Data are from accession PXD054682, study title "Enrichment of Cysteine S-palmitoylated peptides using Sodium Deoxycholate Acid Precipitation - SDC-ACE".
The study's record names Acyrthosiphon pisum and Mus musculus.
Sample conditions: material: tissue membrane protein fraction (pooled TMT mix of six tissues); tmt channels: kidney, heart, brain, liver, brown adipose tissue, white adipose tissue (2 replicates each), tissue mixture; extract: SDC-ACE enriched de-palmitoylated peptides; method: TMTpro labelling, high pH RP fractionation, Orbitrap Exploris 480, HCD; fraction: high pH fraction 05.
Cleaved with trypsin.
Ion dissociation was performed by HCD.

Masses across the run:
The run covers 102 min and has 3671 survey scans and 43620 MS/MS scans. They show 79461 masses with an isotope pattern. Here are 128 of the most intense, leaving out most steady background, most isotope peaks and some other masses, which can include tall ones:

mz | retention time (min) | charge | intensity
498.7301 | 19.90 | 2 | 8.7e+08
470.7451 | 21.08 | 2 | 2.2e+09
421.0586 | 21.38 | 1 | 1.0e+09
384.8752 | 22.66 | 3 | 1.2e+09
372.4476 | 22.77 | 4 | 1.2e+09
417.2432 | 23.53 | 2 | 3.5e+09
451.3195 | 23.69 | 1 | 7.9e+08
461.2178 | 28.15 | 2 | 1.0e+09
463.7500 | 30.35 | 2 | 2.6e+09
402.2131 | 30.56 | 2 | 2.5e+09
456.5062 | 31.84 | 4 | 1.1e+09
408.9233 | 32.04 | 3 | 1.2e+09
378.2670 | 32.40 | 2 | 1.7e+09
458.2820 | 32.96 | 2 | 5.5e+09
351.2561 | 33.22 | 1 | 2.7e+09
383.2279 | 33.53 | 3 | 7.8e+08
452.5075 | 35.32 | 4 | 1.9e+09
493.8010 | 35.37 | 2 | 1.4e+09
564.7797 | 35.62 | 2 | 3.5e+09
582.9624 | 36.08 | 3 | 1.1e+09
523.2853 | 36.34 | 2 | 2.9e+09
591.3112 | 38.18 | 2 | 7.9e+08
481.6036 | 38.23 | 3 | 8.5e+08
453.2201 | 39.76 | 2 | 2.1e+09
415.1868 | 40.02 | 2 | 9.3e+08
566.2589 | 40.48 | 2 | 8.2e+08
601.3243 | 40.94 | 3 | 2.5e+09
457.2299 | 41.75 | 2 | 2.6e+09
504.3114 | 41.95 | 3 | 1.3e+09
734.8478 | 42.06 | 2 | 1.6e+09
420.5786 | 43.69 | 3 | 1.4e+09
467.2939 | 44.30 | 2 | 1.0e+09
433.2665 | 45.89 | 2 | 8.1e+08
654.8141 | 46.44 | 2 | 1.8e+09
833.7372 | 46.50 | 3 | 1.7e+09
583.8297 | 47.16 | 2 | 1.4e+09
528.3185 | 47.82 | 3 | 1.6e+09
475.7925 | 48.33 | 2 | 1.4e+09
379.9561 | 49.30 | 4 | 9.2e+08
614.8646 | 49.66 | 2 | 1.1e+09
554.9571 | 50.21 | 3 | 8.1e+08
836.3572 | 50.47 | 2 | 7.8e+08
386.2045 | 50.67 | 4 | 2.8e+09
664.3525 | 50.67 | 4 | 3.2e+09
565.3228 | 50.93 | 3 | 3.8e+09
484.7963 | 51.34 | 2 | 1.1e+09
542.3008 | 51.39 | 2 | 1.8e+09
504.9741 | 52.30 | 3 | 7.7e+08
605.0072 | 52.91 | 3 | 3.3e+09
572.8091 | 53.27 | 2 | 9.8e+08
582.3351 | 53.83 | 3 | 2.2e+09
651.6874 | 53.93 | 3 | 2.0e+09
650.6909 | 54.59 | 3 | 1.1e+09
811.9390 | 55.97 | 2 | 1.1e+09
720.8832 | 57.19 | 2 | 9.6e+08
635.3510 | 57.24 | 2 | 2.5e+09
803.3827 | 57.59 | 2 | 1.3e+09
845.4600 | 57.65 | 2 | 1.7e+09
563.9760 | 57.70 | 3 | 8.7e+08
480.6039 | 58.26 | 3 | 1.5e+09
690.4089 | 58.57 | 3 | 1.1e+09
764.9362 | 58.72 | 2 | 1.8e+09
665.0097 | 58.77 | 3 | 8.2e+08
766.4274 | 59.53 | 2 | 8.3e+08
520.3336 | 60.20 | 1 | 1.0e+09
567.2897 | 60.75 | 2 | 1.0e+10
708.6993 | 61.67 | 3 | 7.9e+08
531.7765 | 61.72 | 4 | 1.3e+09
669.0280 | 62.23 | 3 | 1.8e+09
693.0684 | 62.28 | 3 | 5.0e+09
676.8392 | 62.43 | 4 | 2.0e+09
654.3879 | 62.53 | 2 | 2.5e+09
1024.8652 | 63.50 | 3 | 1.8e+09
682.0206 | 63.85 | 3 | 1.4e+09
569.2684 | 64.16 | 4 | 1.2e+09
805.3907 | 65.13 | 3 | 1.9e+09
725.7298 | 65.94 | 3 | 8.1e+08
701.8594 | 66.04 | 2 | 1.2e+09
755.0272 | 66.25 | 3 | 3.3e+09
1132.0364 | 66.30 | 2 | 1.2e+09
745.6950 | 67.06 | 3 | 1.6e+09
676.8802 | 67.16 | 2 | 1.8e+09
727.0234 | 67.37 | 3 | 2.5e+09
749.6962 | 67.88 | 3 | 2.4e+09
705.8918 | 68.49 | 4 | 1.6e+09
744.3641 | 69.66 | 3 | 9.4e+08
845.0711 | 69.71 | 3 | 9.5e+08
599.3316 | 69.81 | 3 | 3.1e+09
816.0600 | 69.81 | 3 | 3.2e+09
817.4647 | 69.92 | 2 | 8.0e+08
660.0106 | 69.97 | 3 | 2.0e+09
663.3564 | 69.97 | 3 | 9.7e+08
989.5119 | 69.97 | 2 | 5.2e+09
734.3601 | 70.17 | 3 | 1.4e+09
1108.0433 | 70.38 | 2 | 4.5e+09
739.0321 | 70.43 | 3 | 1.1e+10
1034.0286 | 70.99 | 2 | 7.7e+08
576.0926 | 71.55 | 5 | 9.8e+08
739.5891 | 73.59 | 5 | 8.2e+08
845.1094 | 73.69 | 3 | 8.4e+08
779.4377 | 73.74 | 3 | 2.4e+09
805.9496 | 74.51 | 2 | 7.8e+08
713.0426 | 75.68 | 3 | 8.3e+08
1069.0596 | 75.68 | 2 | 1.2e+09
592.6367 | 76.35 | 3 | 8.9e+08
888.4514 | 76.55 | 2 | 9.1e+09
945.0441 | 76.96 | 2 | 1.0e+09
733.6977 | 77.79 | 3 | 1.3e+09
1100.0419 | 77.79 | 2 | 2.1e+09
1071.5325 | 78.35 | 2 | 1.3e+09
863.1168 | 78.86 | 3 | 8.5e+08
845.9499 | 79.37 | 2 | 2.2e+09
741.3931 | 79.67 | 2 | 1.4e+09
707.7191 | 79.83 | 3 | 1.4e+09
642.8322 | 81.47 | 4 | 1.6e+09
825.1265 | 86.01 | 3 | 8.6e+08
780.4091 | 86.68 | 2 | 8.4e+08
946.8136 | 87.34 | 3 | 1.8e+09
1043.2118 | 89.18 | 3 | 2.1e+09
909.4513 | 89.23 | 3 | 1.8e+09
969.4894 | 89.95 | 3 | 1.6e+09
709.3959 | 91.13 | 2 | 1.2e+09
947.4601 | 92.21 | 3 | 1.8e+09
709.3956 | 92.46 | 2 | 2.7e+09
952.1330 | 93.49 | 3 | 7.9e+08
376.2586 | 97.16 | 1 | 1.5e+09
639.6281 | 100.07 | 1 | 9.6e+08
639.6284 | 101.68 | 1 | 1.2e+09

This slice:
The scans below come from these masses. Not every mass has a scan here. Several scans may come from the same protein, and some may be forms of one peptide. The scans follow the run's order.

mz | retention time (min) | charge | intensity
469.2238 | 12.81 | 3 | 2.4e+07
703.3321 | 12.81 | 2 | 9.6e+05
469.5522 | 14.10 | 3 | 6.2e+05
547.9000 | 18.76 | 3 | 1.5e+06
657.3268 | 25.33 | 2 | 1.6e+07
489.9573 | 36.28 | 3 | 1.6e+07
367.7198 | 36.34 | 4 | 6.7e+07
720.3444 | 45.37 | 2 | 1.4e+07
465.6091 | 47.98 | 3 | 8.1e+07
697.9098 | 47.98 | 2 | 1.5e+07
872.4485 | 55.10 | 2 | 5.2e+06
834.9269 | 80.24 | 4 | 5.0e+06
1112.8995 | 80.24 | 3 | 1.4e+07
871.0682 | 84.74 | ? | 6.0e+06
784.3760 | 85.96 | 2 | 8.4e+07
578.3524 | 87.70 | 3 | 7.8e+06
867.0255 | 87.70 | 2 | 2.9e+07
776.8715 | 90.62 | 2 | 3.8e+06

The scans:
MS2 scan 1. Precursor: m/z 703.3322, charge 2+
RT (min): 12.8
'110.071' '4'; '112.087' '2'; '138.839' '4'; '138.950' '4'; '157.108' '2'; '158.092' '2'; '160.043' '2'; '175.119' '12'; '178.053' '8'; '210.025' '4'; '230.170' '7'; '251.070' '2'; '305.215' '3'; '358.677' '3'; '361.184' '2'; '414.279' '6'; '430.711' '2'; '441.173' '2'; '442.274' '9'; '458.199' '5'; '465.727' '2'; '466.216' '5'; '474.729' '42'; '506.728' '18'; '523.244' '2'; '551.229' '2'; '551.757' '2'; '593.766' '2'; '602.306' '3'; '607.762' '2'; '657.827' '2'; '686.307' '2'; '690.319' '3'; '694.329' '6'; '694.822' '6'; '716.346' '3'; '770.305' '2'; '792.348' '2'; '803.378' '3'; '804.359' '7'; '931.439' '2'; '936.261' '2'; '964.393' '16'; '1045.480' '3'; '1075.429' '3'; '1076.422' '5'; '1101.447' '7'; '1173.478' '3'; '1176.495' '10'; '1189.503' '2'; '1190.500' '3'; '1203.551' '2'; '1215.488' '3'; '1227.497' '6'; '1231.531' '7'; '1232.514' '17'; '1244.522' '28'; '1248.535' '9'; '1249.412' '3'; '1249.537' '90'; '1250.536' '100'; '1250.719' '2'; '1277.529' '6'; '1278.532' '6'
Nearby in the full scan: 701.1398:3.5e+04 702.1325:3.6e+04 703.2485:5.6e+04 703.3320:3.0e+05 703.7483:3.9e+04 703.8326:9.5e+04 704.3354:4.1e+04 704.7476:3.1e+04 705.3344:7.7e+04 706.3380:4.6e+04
Labelled peaks:
175.119 y1
361.184 y3
690.319 y6
804.359 y7
964.393 y8
442.274 b1
602.306 b2
716.346 b3
803.378 b4
931.439 b5
1045.480 b6
523.244 b6^2+
551.757 b7^2+
157.108 y1-H2O
158.092 y1-NH3
458.199 y4-NH3
607.762 b8-NH3^2+
414.279 a1
694.329 prec-H2O^2+
694.822 prec-NH3^2+
110.071 immonium H
112.087 immonium R-NH3
305.215 intact tag
Interpretation: [+304.2071]-HC[+57.0215]NSQNGER (0.99)
Protein: Cytosolic acyl coenzyme A thioester hydrolase (Acot7, Q91V12)

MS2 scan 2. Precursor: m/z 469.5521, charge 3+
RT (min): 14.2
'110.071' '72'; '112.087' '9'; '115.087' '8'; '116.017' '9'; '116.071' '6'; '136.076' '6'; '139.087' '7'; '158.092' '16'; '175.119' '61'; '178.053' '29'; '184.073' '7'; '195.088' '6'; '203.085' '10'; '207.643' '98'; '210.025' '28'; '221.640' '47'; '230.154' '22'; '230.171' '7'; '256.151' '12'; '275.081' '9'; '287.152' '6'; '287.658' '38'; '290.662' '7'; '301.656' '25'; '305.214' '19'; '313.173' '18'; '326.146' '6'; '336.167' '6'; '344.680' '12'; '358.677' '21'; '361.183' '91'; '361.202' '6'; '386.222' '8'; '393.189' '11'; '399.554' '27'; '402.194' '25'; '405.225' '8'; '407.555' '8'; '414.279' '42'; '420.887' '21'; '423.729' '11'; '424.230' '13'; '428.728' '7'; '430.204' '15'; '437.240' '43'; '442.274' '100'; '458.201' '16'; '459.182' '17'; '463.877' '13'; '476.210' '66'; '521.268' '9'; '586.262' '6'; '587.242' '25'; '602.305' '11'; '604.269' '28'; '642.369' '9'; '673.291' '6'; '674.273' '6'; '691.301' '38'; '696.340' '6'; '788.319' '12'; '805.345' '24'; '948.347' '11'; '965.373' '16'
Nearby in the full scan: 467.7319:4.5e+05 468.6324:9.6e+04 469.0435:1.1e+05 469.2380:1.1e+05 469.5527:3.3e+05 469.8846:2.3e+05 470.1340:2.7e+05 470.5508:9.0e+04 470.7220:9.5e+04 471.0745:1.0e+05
Compared with scan 1, the neutral mass is about 0.98 Da heavier. The peaks in common include scan 1's b1, b2, y1 and y3. Shifted by that mass: scan 1's y6 to 691.301, y7 to 805.345, y8 to 965.373.
Labelled peaks:
175.119 y1
361.183 y3
476.210 y4
604.269 y5
691.301 y6
805.345 y7
965.373 y8
442.274 b1
221.640 b1^2+
602.305 b2
301.656 b2^2+
358.677 b3^2+
402.194 b4^2+
158.092 y1-NH3
458.201 y4-H2O
459.182 y4-NH3
586.262 y5-H2O
587.242 y5-NH3
673.291 y6-H2O
674.273 y6-NH3
788.319 y7-NH3
948.347 y8-NH3
393.189 b4-H2O^2+
414.279 a1
463.877 prec-NH3^3+
275.081 internal-C[+57.0215]N
110.071 immonium H
112.087 immonium R-NH3
305.214 intact tag
Interpretation: [+304.2071]-HC[+57.0215]NSQN[+0.9840]GER (0.99)
Protein: Cytosolic acyl coenzyme A thioester hydrolase (Acot7, Q91V12)

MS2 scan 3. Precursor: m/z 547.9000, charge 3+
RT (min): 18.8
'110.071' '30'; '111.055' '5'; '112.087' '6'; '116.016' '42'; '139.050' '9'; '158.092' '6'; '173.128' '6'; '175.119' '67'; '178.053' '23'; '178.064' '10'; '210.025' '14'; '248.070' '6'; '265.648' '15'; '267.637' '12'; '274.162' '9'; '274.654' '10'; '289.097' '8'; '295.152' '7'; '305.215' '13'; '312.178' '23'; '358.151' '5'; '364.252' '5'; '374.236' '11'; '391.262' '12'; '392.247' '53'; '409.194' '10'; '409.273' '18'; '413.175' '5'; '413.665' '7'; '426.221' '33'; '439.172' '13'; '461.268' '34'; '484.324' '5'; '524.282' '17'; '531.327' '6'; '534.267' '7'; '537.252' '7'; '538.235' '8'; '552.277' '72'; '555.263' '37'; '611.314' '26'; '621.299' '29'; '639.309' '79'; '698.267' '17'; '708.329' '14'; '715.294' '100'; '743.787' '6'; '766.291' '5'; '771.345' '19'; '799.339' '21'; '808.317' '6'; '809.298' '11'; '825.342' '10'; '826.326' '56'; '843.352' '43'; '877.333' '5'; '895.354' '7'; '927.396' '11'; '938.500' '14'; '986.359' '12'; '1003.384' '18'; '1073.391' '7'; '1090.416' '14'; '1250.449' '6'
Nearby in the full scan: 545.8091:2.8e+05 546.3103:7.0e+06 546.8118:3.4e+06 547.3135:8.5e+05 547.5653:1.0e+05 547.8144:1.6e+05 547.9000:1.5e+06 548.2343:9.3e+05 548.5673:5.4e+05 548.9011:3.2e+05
Labelled peaks:
175.119 y1
312.178 y2
426.221 y3
555.263 y4
715.294 y5
358.151 y5^2+
843.352 y6
1003.384 y7
1090.416 y8
1250.449 y9
392.247 b1
552.277 b2
639.309 b3
799.339 b4
927.396 b5
158.092 y1-NH3
295.152 y2-NH3
409.194 y3-NH3
537.252 y4-H2O
538.235 y4-NH3
698.267 y5-NH3
825.342 y6-H2O
826.326 y6-NH3
413.175 y6-H2O^2+
413.665 y6-NH3^2+
986.359 y7-NH3
1073.391 y8-NH3
534.267 b2-H2O
621.299 b3-H2O
364.252 a1
524.282 a2
611.314 a3
771.345 a4
248.070 internal-C[+57.0215]S
289.097 internal-C[+57.0215]Q
110.071 immonium H
112.087 immonium R-NH3
305.215 intact tag
Interpretation: [+304.2071]-SC[+57.0215]SC[+57.0215]QC[+57.0215]ENHR (0.99)
Protein: Integrin beta-8 (Itgb8, Q0VBD0)

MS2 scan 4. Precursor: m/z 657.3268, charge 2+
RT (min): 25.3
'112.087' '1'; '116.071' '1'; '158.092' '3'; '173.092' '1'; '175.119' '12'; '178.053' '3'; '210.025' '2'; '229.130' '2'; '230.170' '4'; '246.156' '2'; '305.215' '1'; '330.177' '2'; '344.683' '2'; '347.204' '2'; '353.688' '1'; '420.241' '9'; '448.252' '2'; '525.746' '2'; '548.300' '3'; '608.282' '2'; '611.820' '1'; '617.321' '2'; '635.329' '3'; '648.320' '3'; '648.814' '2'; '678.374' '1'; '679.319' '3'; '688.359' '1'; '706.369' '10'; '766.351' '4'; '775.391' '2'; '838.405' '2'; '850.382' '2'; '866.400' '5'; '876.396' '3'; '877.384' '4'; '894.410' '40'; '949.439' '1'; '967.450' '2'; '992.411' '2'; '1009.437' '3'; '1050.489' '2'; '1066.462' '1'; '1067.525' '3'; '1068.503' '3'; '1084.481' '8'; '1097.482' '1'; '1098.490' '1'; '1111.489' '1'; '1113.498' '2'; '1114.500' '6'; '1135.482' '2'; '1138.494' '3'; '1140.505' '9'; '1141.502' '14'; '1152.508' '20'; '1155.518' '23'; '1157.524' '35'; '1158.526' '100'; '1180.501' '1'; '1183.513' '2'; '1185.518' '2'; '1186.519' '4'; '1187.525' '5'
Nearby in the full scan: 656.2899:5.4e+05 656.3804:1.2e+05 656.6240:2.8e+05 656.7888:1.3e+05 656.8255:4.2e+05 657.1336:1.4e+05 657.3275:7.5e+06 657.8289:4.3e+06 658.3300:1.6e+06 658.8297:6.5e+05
Labelled peaks:
175.119 y1
246.156 y2
347.204 y3
448.252 y4
608.282 y5
679.319 y6
766.351 y7
894.410 y8
420.241 b1
548.300 b2
635.329 b3
706.369 b4
866.400 b5
967.450 b6
1068.503 b7
158.092 y1-NH3
229.130 y2-NH3
330.177 y3-NH3
876.396 y8-H2O
877.384 y8-NH3
617.321 b3-H2O
688.359 b4-H2O
949.439 b6-H2O
1050.489 b7-H2O
678.374 a4
838.405 a5
648.320 prec-H2O^2+
648.814 prec-NH3^2+
112.087 immonium R-NH3
305.215 intact tag
Interpretation: [+304.2071]-DQSAC[+57.0215]TTAR (0.99)
Protein: Alpha-1A adrenergic receptor (Adra1a, P97718)

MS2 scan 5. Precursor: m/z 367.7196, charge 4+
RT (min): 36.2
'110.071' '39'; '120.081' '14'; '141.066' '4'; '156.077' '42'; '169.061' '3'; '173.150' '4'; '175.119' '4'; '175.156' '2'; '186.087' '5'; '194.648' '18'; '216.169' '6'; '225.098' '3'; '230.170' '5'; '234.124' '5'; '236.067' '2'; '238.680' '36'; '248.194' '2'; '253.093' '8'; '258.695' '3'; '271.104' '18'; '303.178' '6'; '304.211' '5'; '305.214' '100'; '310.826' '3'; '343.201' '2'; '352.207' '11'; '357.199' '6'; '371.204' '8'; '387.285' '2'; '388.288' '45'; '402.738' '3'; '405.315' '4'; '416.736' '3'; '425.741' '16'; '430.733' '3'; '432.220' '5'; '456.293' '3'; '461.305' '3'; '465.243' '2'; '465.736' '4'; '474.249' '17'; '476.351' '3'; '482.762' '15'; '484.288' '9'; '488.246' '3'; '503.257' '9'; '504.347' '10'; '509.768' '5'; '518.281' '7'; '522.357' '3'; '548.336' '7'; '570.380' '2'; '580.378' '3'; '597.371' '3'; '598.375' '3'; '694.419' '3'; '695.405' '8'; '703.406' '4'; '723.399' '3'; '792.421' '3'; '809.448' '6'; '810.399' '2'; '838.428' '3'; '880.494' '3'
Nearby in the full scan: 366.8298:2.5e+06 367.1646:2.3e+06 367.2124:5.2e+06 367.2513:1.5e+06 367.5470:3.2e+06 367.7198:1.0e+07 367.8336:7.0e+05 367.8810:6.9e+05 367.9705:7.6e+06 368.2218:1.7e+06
Labelled peaks:
156.077 y1
271.104 y2
703.406 y3
352.207 y3^2+
425.741 y4^2+
482.762 y5^2+
518.281 y6^2+
504.347 b2
253.093 y2-H2O
343.201 y3-H2O^2+
416.736 y4-H2O^2+
474.249 y5-NH3^2+
509.768 y6-NH3^2+
405.315 a1
476.351 a2
694.419 internal-NFK[+304.2071]
695.405 internal-FK[+304.2071]D
809.448 internal-NFK[+304.2071]D
110.071 immonium H
120.081 immonium F
305.214 intact tag
Interpretation: K[+304.2071]ANFK[+304.2071]DH (0.90); else [+304.2071]-KANFK[+304.2071]DH (0.05)
Too few site-determining ions to place the modification firmly.
Protein: Enoyl-CoA hydratase, mitochondrial (Echs1, Q8BH95)

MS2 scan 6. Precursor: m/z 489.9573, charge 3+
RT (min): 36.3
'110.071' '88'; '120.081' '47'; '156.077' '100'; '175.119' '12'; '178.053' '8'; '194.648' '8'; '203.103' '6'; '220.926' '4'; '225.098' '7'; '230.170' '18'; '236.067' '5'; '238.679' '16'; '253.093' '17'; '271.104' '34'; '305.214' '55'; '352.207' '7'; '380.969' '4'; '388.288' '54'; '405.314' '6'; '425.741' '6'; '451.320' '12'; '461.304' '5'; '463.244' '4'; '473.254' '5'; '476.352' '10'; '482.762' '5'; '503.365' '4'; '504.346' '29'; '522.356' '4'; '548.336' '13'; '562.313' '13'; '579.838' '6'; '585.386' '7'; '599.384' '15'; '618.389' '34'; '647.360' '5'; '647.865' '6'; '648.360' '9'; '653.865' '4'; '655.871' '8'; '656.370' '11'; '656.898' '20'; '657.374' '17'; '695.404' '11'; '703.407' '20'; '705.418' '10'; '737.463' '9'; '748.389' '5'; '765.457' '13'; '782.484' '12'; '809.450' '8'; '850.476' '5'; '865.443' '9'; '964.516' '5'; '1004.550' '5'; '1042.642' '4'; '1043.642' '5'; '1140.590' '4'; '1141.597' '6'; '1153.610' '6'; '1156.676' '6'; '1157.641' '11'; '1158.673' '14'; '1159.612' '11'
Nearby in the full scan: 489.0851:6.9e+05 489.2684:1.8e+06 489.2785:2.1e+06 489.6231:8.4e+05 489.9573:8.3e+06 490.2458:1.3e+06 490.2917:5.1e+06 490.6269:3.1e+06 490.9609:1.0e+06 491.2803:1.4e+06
Same neutral mass as scan 5, at another charge and at about the same time. The peaks in common include that scan's b2, y1, y2, y3, y3^2+, y4^2+ and y5^2+.
Labelled peaks:
156.077 y1
271.104 y2
703.407 y3
352.207 y3^2+
850.476 y4
425.741 y4^2+
964.516 y5
482.762 y5^2+
504.346 b2
618.389 b3
765.457 b4
599.384 b5^2+
656.898 b6^2+
253.093 y2-H2O
405.314 a1
476.352 a2
737.463 a4
548.336 internal-K[+304.2071]D
695.404 internal-FK[+304.2071]D
809.450 internal-NFK[+304.2071]D
110.071 immonium H
120.081 immonium F
305.214 intact tag
Interpretation: K[+304.2071]ANFK[+304.2071]DH (0.75); else something else (0.25)
Protein: Enoyl-CoA hydratase, mitochondrial (Echs1, Q8BH95), if the peptide is right

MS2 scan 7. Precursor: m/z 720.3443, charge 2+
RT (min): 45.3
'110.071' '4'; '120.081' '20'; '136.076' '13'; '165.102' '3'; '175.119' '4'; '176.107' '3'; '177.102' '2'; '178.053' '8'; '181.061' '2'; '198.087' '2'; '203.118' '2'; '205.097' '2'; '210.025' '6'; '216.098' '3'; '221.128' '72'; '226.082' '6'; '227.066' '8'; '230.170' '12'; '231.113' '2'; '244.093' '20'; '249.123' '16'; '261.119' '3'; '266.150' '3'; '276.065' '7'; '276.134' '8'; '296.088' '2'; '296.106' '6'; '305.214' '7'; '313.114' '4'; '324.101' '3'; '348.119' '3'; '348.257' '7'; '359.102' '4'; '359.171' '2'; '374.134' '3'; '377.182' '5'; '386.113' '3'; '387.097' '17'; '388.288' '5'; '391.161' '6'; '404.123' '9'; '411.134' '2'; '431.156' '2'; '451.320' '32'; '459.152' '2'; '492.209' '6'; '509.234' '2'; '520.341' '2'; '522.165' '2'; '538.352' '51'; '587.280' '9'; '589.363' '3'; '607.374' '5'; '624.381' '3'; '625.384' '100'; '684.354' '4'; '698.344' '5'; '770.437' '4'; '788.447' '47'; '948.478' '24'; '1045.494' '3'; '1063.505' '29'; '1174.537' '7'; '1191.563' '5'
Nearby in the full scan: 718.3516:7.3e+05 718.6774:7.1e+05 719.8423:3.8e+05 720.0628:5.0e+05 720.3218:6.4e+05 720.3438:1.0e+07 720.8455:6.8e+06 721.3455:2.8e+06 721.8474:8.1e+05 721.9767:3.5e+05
Labelled peaks:
451.320 y1
538.352 y2
625.384 y3
788.447 y4
948.478 y5
1063.505 y6
1191.563 y7
249.123 b2
377.182 b3
492.209 b4
520.341 y2-H2O
607.374 y3-H2O
770.437 y4-H2O
1045.494 y6-H2O
1174.537 y7-NH3
587.280 y7-H2O^2+
231.113 b2-H2O
359.171 b3-H2O
221.128 a2
216.098 internal-QD-CO
244.093 internal-QD
276.065 internal-DC[+57.0215]
276.134 internal-FQ
296.106 internal-C[+57.0215]Y-CO
324.101 internal-C[+57.0215]Y
391.161 internal-FQD
404.123 internal-QDC[+57.0215]
411.134 internal-C[+57.0215]YS
120.081 immonium F
136.076 immonium Y
305.214 intact tag
Interpretation: TFQDC[+57.0215]YSSK[+304.2071] (0.99)
Protein: Enoyl-CoA hydratase, mitochondrial (Echs1, Q8BH95)

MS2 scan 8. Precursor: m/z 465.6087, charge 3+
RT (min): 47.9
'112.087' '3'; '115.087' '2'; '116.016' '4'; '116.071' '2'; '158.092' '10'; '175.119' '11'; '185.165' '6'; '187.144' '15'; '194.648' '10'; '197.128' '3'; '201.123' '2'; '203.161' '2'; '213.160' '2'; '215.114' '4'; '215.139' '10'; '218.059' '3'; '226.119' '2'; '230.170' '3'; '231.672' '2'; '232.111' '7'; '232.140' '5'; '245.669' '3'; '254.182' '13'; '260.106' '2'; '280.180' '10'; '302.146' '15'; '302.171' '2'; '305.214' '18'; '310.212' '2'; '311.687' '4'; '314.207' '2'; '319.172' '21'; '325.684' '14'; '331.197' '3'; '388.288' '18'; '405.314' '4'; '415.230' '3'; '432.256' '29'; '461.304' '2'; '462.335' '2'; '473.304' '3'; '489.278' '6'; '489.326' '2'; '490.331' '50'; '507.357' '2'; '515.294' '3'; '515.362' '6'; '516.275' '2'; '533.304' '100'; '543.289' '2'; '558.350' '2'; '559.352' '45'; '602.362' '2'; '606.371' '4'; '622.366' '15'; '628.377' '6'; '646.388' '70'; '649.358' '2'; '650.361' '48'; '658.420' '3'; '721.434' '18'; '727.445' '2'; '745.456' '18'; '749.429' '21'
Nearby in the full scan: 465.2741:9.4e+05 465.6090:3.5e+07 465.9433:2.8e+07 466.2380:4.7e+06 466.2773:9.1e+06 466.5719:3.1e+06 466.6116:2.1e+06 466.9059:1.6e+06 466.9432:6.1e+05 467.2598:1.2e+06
Labelled peaks:
175.119 y1
232.140 y2
319.172 y3
432.256 y4
533.304 y5
646.388 y6
745.456 y7
490.331 b2
245.669 b2^2+
650.361 b3
325.684 b3^2+
749.429 b4
158.092 y1-NH3
215.114 y2-NH3
302.146 y3-NH3
415.230 y4-NH3
515.294 y5-H2O
516.275 y5-NH3
628.377 y6-H2O
727.445 y7-H2O
473.304 b2-NH3
405.314 a1
462.335 a2
622.366 a3
721.434 a4
185.165 internal-VI-CO
187.144 internal-IT-CO
197.128 internal-IT-H2O
201.123 internal-IS
213.160 internal-VI
215.139 internal-IT
218.059 internal-GC[+57.0215]
232.111 internal-C[+57.0215]V-CO
260.106 internal-C[+57.0215]V
302.171 internal-TIS
314.207 internal-VIT
112.087 immonium R-NH3
305.214 intact tag
Interpretation: K[+304.2071]GC[+57.0215]VITISGR (0.90); else [+304.2071]-KGC[+57.0215]VITISGR (0.05)
Too few site-determining ions to place the modification firmly.
Protein: Cytosolic acyl coenzyme A thioester hydrolase (Acot7, Q91V12)

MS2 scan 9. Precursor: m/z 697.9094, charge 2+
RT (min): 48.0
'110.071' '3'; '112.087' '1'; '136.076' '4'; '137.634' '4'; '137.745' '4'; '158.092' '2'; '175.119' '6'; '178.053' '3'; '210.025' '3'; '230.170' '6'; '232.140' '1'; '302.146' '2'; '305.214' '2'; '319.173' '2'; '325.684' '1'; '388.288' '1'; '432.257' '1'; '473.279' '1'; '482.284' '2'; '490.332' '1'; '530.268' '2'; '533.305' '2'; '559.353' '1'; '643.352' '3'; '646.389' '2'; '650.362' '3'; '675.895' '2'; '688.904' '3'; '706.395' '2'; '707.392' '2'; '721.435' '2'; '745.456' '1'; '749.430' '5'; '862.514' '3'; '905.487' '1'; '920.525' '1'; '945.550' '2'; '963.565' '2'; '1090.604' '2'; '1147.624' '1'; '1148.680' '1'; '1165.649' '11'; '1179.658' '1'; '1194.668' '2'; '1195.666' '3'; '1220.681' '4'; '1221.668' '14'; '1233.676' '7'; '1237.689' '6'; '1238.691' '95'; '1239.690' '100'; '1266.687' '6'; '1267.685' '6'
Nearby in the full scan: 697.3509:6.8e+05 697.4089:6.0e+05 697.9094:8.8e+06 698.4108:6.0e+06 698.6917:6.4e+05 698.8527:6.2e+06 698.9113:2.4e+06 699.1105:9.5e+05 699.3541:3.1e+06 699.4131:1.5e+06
Labelled peaks:
175.119 y1
232.140 y2
319.173 y3
432.257 y4
533.305 y5
646.389 y6
745.456 y7
905.487 y8
490.332 b2
650.362 b3
749.430 b4
862.514 b5
963.565 b6
482.284 b6^2+
158.092 y1-NH3
302.146 y3-NH3
945.550 b6-H2O
473.279 b6-H2O^2+
721.435 a4
688.904 prec-H2O^2+
112.087 immonium R-NH3
305.214 intact tag
Interpretation: [+304.2071]-KGC[+57.0215]VITISGR (0.45); else K[+304.2071]GC[+57.0215]VITISGR (0.45)
Too few site-determining ions to place the modification firmly.
Protein: Cytosolic acyl coenzyme A thioester hydrolase (Acot7, Q91V12)

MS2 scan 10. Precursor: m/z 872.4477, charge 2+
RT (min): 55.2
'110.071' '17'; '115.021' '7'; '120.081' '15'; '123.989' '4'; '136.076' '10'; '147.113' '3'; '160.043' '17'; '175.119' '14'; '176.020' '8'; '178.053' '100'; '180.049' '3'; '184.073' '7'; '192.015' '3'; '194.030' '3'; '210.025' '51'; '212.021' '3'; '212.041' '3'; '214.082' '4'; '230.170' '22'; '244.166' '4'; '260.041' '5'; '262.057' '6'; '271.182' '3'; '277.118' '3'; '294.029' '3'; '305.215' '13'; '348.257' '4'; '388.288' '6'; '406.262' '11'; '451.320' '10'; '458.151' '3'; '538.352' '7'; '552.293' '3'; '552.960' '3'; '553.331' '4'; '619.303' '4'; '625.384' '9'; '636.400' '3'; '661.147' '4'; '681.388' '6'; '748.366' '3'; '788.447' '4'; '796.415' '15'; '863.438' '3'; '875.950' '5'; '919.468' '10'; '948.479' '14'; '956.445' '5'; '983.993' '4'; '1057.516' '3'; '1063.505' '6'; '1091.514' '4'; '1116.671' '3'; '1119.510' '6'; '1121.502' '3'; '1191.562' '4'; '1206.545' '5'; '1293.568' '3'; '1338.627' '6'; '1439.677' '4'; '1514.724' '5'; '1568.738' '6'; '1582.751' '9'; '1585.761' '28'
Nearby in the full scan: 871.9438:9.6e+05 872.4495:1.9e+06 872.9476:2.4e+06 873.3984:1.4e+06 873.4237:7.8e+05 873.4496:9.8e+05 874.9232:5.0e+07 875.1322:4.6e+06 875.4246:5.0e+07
Against scan 7, the neutral mass is about 304.21 Da heavier. Shared peaks include scan 7's y1, y2, y3, y4, y5, y6 and y7. Shifted by that mass: that scan's b2 to 553.331, b3 to 681.388, b4 to 796.415.
Labelled peaks:
451.320 y1
538.352 y2
625.384 y3
788.447 y4
948.479 y5
1063.505 y6
1191.562 y7
1338.627 y8
406.262 b1
553.331 b2
681.388 b3
796.415 b4
956.445 b5
1119.510 b6
1206.545 b7
1293.568 b8
1091.514 a6
863.438 prec-H2O^2+
120.081 immonium F
136.076 immonium Y
305.215 intact tag
Interpretation: [+304.2071]-TFQDC[+57.0215]YSSK[+304.2071] (0.99)
Protein: Enoyl-CoA hydratase, mitochondrial (Echs1, Q8BH95)

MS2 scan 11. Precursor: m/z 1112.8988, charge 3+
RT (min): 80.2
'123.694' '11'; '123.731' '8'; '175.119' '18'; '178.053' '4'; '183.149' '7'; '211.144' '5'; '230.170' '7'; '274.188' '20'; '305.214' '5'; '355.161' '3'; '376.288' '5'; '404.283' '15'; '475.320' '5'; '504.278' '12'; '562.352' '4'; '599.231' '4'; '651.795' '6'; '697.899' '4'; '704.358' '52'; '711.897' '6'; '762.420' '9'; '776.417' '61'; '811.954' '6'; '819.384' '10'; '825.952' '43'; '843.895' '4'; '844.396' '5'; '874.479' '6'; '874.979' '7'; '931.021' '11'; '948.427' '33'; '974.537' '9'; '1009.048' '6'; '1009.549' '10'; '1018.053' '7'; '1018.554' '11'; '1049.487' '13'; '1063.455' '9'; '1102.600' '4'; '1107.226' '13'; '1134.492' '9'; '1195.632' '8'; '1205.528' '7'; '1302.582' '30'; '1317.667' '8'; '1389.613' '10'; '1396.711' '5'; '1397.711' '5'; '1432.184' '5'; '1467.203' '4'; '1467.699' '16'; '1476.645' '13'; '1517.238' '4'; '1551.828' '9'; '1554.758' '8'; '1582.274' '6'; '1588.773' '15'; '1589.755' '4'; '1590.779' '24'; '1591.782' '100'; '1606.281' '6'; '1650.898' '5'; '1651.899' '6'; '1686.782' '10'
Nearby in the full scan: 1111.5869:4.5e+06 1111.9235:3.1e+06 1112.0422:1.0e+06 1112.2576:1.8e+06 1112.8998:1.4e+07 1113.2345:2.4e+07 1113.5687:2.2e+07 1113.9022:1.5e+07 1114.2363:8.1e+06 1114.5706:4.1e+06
Labelled peaks:
175.119 y1
274.188 y2
504.278 y4
704.358 y6
819.384 y7
948.427 y8
1063.455 y9
1134.492 y10
1205.528 y11
1302.582 y12
651.795 y12^2+
1389.613 y13
1476.645 y14
1686.782 y16
843.895 y16^2+
1467.203 y27^2+
404.283 b1
475.320 b2
562.352 b3
711.897 b10^2+
1551.828 b11
776.417 b11^2+
1650.898 b12
825.952 b12^2+
874.479 b13^2+
931.021 b14^2+
974.537 b15^2+
1018.053 b16^2+
1009.048 b16-H2O^2+
376.288 a1
1107.226 prec-NH3^3+
183.149 internal-PL-CO
211.144 internal-PL
355.161 internal-PAAD
599.231 internal-PAADED
305.214 intact tag
844.396 y16^2+ isotope
874.979 b13^2+ isotope
1009.549 b16-H2O^2+ isotope
1018.554 b16^2+ isotope
1651.899 b12 isotope
Interpretation: [+304.2071]-VASFQRLC[+57.0215]GVEVPLSSPAADEDAETEVR (0.99)
Protein: Sphingosine-1-phosphate phosphatase 1 (Sgpp1, Q9JI99)

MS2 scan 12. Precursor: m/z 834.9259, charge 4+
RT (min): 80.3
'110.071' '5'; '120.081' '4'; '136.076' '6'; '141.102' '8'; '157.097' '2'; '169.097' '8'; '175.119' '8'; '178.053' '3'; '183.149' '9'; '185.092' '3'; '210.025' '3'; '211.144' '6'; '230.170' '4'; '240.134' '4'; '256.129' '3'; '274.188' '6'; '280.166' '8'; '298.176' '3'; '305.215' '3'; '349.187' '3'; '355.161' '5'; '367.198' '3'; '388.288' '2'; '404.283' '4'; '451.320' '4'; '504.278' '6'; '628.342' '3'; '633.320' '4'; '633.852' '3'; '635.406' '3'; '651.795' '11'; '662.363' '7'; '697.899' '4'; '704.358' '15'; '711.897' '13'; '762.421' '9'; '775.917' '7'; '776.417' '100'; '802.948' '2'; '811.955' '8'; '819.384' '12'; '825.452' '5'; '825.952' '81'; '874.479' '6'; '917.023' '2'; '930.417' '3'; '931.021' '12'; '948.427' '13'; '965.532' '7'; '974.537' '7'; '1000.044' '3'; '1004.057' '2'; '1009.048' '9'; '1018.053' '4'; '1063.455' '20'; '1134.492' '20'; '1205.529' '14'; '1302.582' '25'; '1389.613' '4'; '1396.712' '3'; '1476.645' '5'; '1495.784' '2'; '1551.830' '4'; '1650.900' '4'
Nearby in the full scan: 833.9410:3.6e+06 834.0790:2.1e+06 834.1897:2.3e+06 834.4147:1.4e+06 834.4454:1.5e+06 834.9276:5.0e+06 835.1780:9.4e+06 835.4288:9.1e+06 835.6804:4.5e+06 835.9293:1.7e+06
Same neutral mass as scan 11, in a different charge state and at about the same time. The peaks in common include that scan's y8, y9, y10, y11, y12, y12^2+, y13 and y14.
Labelled peaks:
175.119 y1
274.188 y2
504.278 y4
633.320 y5
704.358 y6
819.384 y7
948.427 y8
1063.455 y9
1134.492 y10
1205.529 y11
1302.582 y12
651.795 y12^2+
1389.613 y13
1476.645 y14
404.283 b1
633.852 b8^2+
662.363 b9^2+
711.897 b10^2+
1551.830 b11
776.417 b11^2+
1650.900 b12
825.952 b12^2+
874.479 b13^2+
931.021 b14^2+
974.537 b15^2+
1018.053 b16^2+
930.417 y8-H2O
965.532 b15-H2O^2+
1009.048 b16-H2O^2+
141.102 internal-PA-CO
157.097 internal-GV
169.097 internal-PA
183.149 internal-PL-CO
185.092 internal-SP
211.144 internal-PL
240.134 internal-PAA
256.129 internal-SPA
280.166 internal-PLS-H2O
298.176 internal-PLS
355.161 internal-PAAD
120.081 immonium F
305.215 intact tag
Interpretation: [+304.2071]-VASFQRLC[+57.0215]GVEVPLSSPAADEDAETEVR (0.99)
Protein: Sphingosine-1-phosphate phosphatase 1 (Sgpp1, Q9JI99)

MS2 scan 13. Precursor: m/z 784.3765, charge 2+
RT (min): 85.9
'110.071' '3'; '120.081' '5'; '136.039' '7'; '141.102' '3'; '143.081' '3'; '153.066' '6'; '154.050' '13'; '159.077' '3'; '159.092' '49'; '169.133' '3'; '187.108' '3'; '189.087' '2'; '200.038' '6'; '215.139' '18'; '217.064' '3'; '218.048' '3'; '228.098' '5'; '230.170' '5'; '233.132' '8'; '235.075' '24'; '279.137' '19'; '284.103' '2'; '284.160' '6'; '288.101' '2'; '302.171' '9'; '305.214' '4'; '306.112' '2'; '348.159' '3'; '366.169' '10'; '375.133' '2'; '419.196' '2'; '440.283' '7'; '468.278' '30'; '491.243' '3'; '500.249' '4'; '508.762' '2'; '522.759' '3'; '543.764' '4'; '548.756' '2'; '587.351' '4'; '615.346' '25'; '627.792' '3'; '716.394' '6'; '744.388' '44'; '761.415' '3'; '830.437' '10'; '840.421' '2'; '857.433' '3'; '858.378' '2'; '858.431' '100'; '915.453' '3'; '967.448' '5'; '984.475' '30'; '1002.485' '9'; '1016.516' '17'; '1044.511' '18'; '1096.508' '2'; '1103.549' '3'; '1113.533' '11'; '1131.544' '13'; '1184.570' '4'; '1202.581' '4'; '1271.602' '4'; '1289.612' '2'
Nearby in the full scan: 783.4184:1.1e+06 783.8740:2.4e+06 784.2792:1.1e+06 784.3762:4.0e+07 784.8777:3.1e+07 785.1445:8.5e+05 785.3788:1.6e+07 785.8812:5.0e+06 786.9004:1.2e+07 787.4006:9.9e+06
Labelled peaks:
279.137 y2
366.169 y3
468.278 b1
615.346 b2
744.388 b3
858.431 b4
1044.511 b5
1131.544 b6
1202.581 b7
1289.612 b8
215.139 y2-CH4SO
302.171 y3-CH4SO
348.159 y3-H2O
419.196 y4-H2O
840.421 b4-H2O
1113.533 b6-H2O
1184.570 b7-H2O
1271.602 b8-H2O
440.283 a1
587.351 a2
716.394 a3
830.437 a4
1016.516 a5
1103.549 a6
159.077 internal-SA
217.064 internal-SM[+15.9949]-H2O
235.075 internal-SM[+15.9949]
288.101 internal-ASM[+15.9949]-H2O
306.112 internal-ASM[+15.9949]
120.081 immonium F
159.092 immonium W
305.214 intact tag
Interpretation: [+304.2071]-YFENWSASM[+15.9949]I (0.99)
Protein: Cytochrome c oxidase subunit 2 (Mtco2, P00405)

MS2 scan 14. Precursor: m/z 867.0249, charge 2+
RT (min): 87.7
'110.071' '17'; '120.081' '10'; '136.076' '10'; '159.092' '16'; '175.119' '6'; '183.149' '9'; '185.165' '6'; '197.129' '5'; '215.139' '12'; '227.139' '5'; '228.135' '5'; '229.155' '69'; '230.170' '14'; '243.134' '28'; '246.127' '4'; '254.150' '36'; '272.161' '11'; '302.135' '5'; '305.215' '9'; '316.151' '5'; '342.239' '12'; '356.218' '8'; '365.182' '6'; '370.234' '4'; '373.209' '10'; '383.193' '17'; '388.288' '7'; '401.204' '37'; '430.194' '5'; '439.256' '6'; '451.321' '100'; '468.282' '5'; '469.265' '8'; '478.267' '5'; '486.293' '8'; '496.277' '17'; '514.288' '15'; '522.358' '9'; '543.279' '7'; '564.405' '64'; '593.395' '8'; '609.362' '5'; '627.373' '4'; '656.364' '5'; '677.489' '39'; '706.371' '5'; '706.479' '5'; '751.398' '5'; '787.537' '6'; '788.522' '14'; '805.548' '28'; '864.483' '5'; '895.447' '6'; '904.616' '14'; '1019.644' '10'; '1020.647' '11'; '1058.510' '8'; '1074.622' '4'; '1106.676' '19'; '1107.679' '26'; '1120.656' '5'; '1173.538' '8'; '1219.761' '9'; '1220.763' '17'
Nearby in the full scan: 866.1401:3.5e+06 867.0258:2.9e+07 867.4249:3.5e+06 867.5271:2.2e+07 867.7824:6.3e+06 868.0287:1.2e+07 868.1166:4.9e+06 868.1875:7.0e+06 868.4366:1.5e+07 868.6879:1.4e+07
Labelled peaks:
451.321 y1
564.405 y2
677.489 y3
805.548 y4
904.616 y5
1019.644 y6
1106.676 y7
1219.761 y8
272.161 b3
401.204 b4
514.288 b5
627.373 b6
787.537 y4-H2O
788.522 y4-NH3
254.150 b3-H2O
383.193 b4-H2O
496.277 b5-H2O
609.362 b6-H2O
373.209 a4
486.293 a5
197.129 internal-TI-H2O
215.139 internal-TI
228.135 internal-VQ
243.134 internal-IE
302.135 internal-SDV
316.151 internal-LSD
356.218 internal-IEI
430.194 internal-SDVQ
305.215 intact tag
1020.647 y6 isotope
Interpretation: GTIEILSDVQLIK[+304.2071] (0.99)
Protein: Large ribosomal subunit protein uL10 (Rplp0, P14869)

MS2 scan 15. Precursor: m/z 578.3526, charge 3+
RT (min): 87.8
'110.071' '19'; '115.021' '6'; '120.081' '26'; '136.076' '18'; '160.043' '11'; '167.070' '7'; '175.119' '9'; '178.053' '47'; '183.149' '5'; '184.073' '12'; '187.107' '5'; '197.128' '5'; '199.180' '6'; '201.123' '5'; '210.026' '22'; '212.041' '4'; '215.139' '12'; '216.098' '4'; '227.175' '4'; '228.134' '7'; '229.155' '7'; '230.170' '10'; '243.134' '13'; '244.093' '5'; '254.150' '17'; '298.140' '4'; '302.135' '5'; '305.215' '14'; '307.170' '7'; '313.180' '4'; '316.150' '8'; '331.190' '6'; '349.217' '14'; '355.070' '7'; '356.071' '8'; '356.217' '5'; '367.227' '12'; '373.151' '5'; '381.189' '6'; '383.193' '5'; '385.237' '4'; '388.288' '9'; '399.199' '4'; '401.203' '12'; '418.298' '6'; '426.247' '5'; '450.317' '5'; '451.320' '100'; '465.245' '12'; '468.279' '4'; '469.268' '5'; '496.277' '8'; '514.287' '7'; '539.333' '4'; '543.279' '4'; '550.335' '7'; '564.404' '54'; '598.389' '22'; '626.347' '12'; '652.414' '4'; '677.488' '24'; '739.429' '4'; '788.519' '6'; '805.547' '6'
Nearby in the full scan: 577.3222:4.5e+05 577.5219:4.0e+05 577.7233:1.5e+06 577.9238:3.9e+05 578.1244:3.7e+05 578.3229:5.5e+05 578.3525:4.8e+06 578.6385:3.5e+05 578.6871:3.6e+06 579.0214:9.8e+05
The same neutral mass as scan 14, in a different charge state and at about the same time. Shared peaks include that scan's b4, b5, y1, y2, y3 and y4.
Labelled peaks:
451.320 y1
564.404 y2
677.488 y3
805.547 y4
401.203 b4
514.287 b5
788.519 y4-NH3
254.150 b3-H2O
383.193 b4-H2O
496.277 b5-H2O
298.140 internal-LSD-H2O
302.135 internal-SDV
316.150 internal-LSD
356.217 internal-IEI
305.215 intact tag
Interpretation: GTIEILSDVQLIK[+304.2071] (0.99)
Protein: Large ribosomal subunit protein uL10 (Rplp0, P14869)

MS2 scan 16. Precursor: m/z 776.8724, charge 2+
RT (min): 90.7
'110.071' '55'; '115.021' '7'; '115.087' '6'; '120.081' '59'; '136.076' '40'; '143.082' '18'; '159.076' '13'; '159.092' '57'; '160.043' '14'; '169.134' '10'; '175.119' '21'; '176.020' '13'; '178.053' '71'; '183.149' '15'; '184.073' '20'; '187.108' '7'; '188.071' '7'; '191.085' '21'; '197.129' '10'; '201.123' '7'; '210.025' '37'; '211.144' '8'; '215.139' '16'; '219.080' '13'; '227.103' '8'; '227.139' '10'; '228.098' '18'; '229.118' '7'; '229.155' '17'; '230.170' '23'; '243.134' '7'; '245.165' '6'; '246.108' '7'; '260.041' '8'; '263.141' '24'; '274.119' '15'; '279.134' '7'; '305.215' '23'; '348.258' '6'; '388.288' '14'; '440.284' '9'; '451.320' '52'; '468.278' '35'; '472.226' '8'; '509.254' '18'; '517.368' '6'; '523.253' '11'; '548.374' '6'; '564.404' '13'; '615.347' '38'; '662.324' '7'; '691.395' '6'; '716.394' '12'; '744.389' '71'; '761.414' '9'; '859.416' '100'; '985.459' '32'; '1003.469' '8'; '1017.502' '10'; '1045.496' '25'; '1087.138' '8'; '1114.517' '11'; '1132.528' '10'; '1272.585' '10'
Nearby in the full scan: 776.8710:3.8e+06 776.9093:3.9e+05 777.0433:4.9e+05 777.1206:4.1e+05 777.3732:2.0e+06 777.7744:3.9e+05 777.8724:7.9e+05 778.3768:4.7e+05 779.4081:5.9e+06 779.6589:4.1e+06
Relative to scan 13, this peptide measures about 15.01 Da lighter. Recurring here: that scan's b1, b2 and b3.
Labelled peaks:
263.141 y2
468.278 b1
615.347 b2
744.389 b3
859.416 b4
1045.496 b5
1132.528 b6
1114.517 b6-H2O
1272.585 b8-H2O
440.284 a1
716.394 a3
1017.502 a5
228.098 internal-SAS-H2O
246.108 internal-SAS
120.081 immonium F
136.076 immonium Y
159.092 immonium W
305.215 intact tag
Interpretation: [+304.2071]-YFEN[+0.9840]WSASMI (0.99)
Protein: Cytochrome c oxidase subunit 2 (Mtco2, P00405)

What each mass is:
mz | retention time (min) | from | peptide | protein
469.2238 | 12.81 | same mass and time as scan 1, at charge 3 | [+304.2071]-HC[+57.0215]NSQNGER | Acot7
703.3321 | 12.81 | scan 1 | [+304.2071]-HC[+57.0215]NSQNGER | Acot7
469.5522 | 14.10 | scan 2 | [+304.2071]-HC[+57.0215]NSQN[+0.9840]GER | Acot7
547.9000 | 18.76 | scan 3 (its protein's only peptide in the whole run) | [+304.2071]-SC[+57.0215]SC[+57.0215]QC[+57.0215]ENHR | Itgb8 (rests on one peptide)
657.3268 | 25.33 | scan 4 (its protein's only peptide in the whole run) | [+304.2071]-DQSAC[+57.0215]TTAR | Adra1a (rests on one peptide)
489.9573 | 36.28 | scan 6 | K[+304.2071]ANFK[+304.2071]DH (uncertain) | Echs1, if the peptide is right
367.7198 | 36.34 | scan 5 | K[+304.2071]ANFK[+304.2071]DH (site uncertain) | Echs1
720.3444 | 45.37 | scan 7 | TFQDC[+57.0215]YSSK[+304.2071] | Echs1
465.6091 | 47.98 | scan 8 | K[+304.2071]GC[+57.0215]VITISGR (site uncertain) | Acot7
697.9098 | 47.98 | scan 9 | [+304.2071]-KGC[+57.0215]VITISGR (site uncertain) | Acot7
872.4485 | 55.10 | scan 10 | [+304.2071]-TFQDC[+57.0215]YSSK[+304.2071] | Echs1
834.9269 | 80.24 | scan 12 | [+304.2071]-VASFQRLC[+57.0215]GVEVPLSSPAADEDAETEVR | Sgpp1
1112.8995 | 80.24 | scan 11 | [+304.2071]-VASFQRLC[+57.0215]GVEVPLSSPAADEDAETEVR | Sgpp1
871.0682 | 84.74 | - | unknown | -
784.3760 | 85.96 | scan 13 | [+304.2071]-YFENWSASM[+15.9949]I | Mtco2
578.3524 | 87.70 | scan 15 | GTIEILSDVQLIK[+304.2071] | Rplp0
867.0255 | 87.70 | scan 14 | GTIEILSDVQLIK[+304.2071] | Rplp0
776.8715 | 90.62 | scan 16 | [+304.2071]-YFEN[+0.9840]WSASMI | Mtco2

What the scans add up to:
- Scans 1, 2, 8 and 9: 2 peptides of Cytosolic acyl coenzyme A thioester hydrolase (Acot7, Q91V12). These scans cover residues 92-100 and 287-296 of its 381 residues.
- Scans 5, 7 and 10: 2 peptides of Enoyl-CoA hydratase, mitochondrial (Echs1, Q8BH95). These scans cover residues 107-115 and 284-290 of its 290 residues. Scan 6 may belong here too.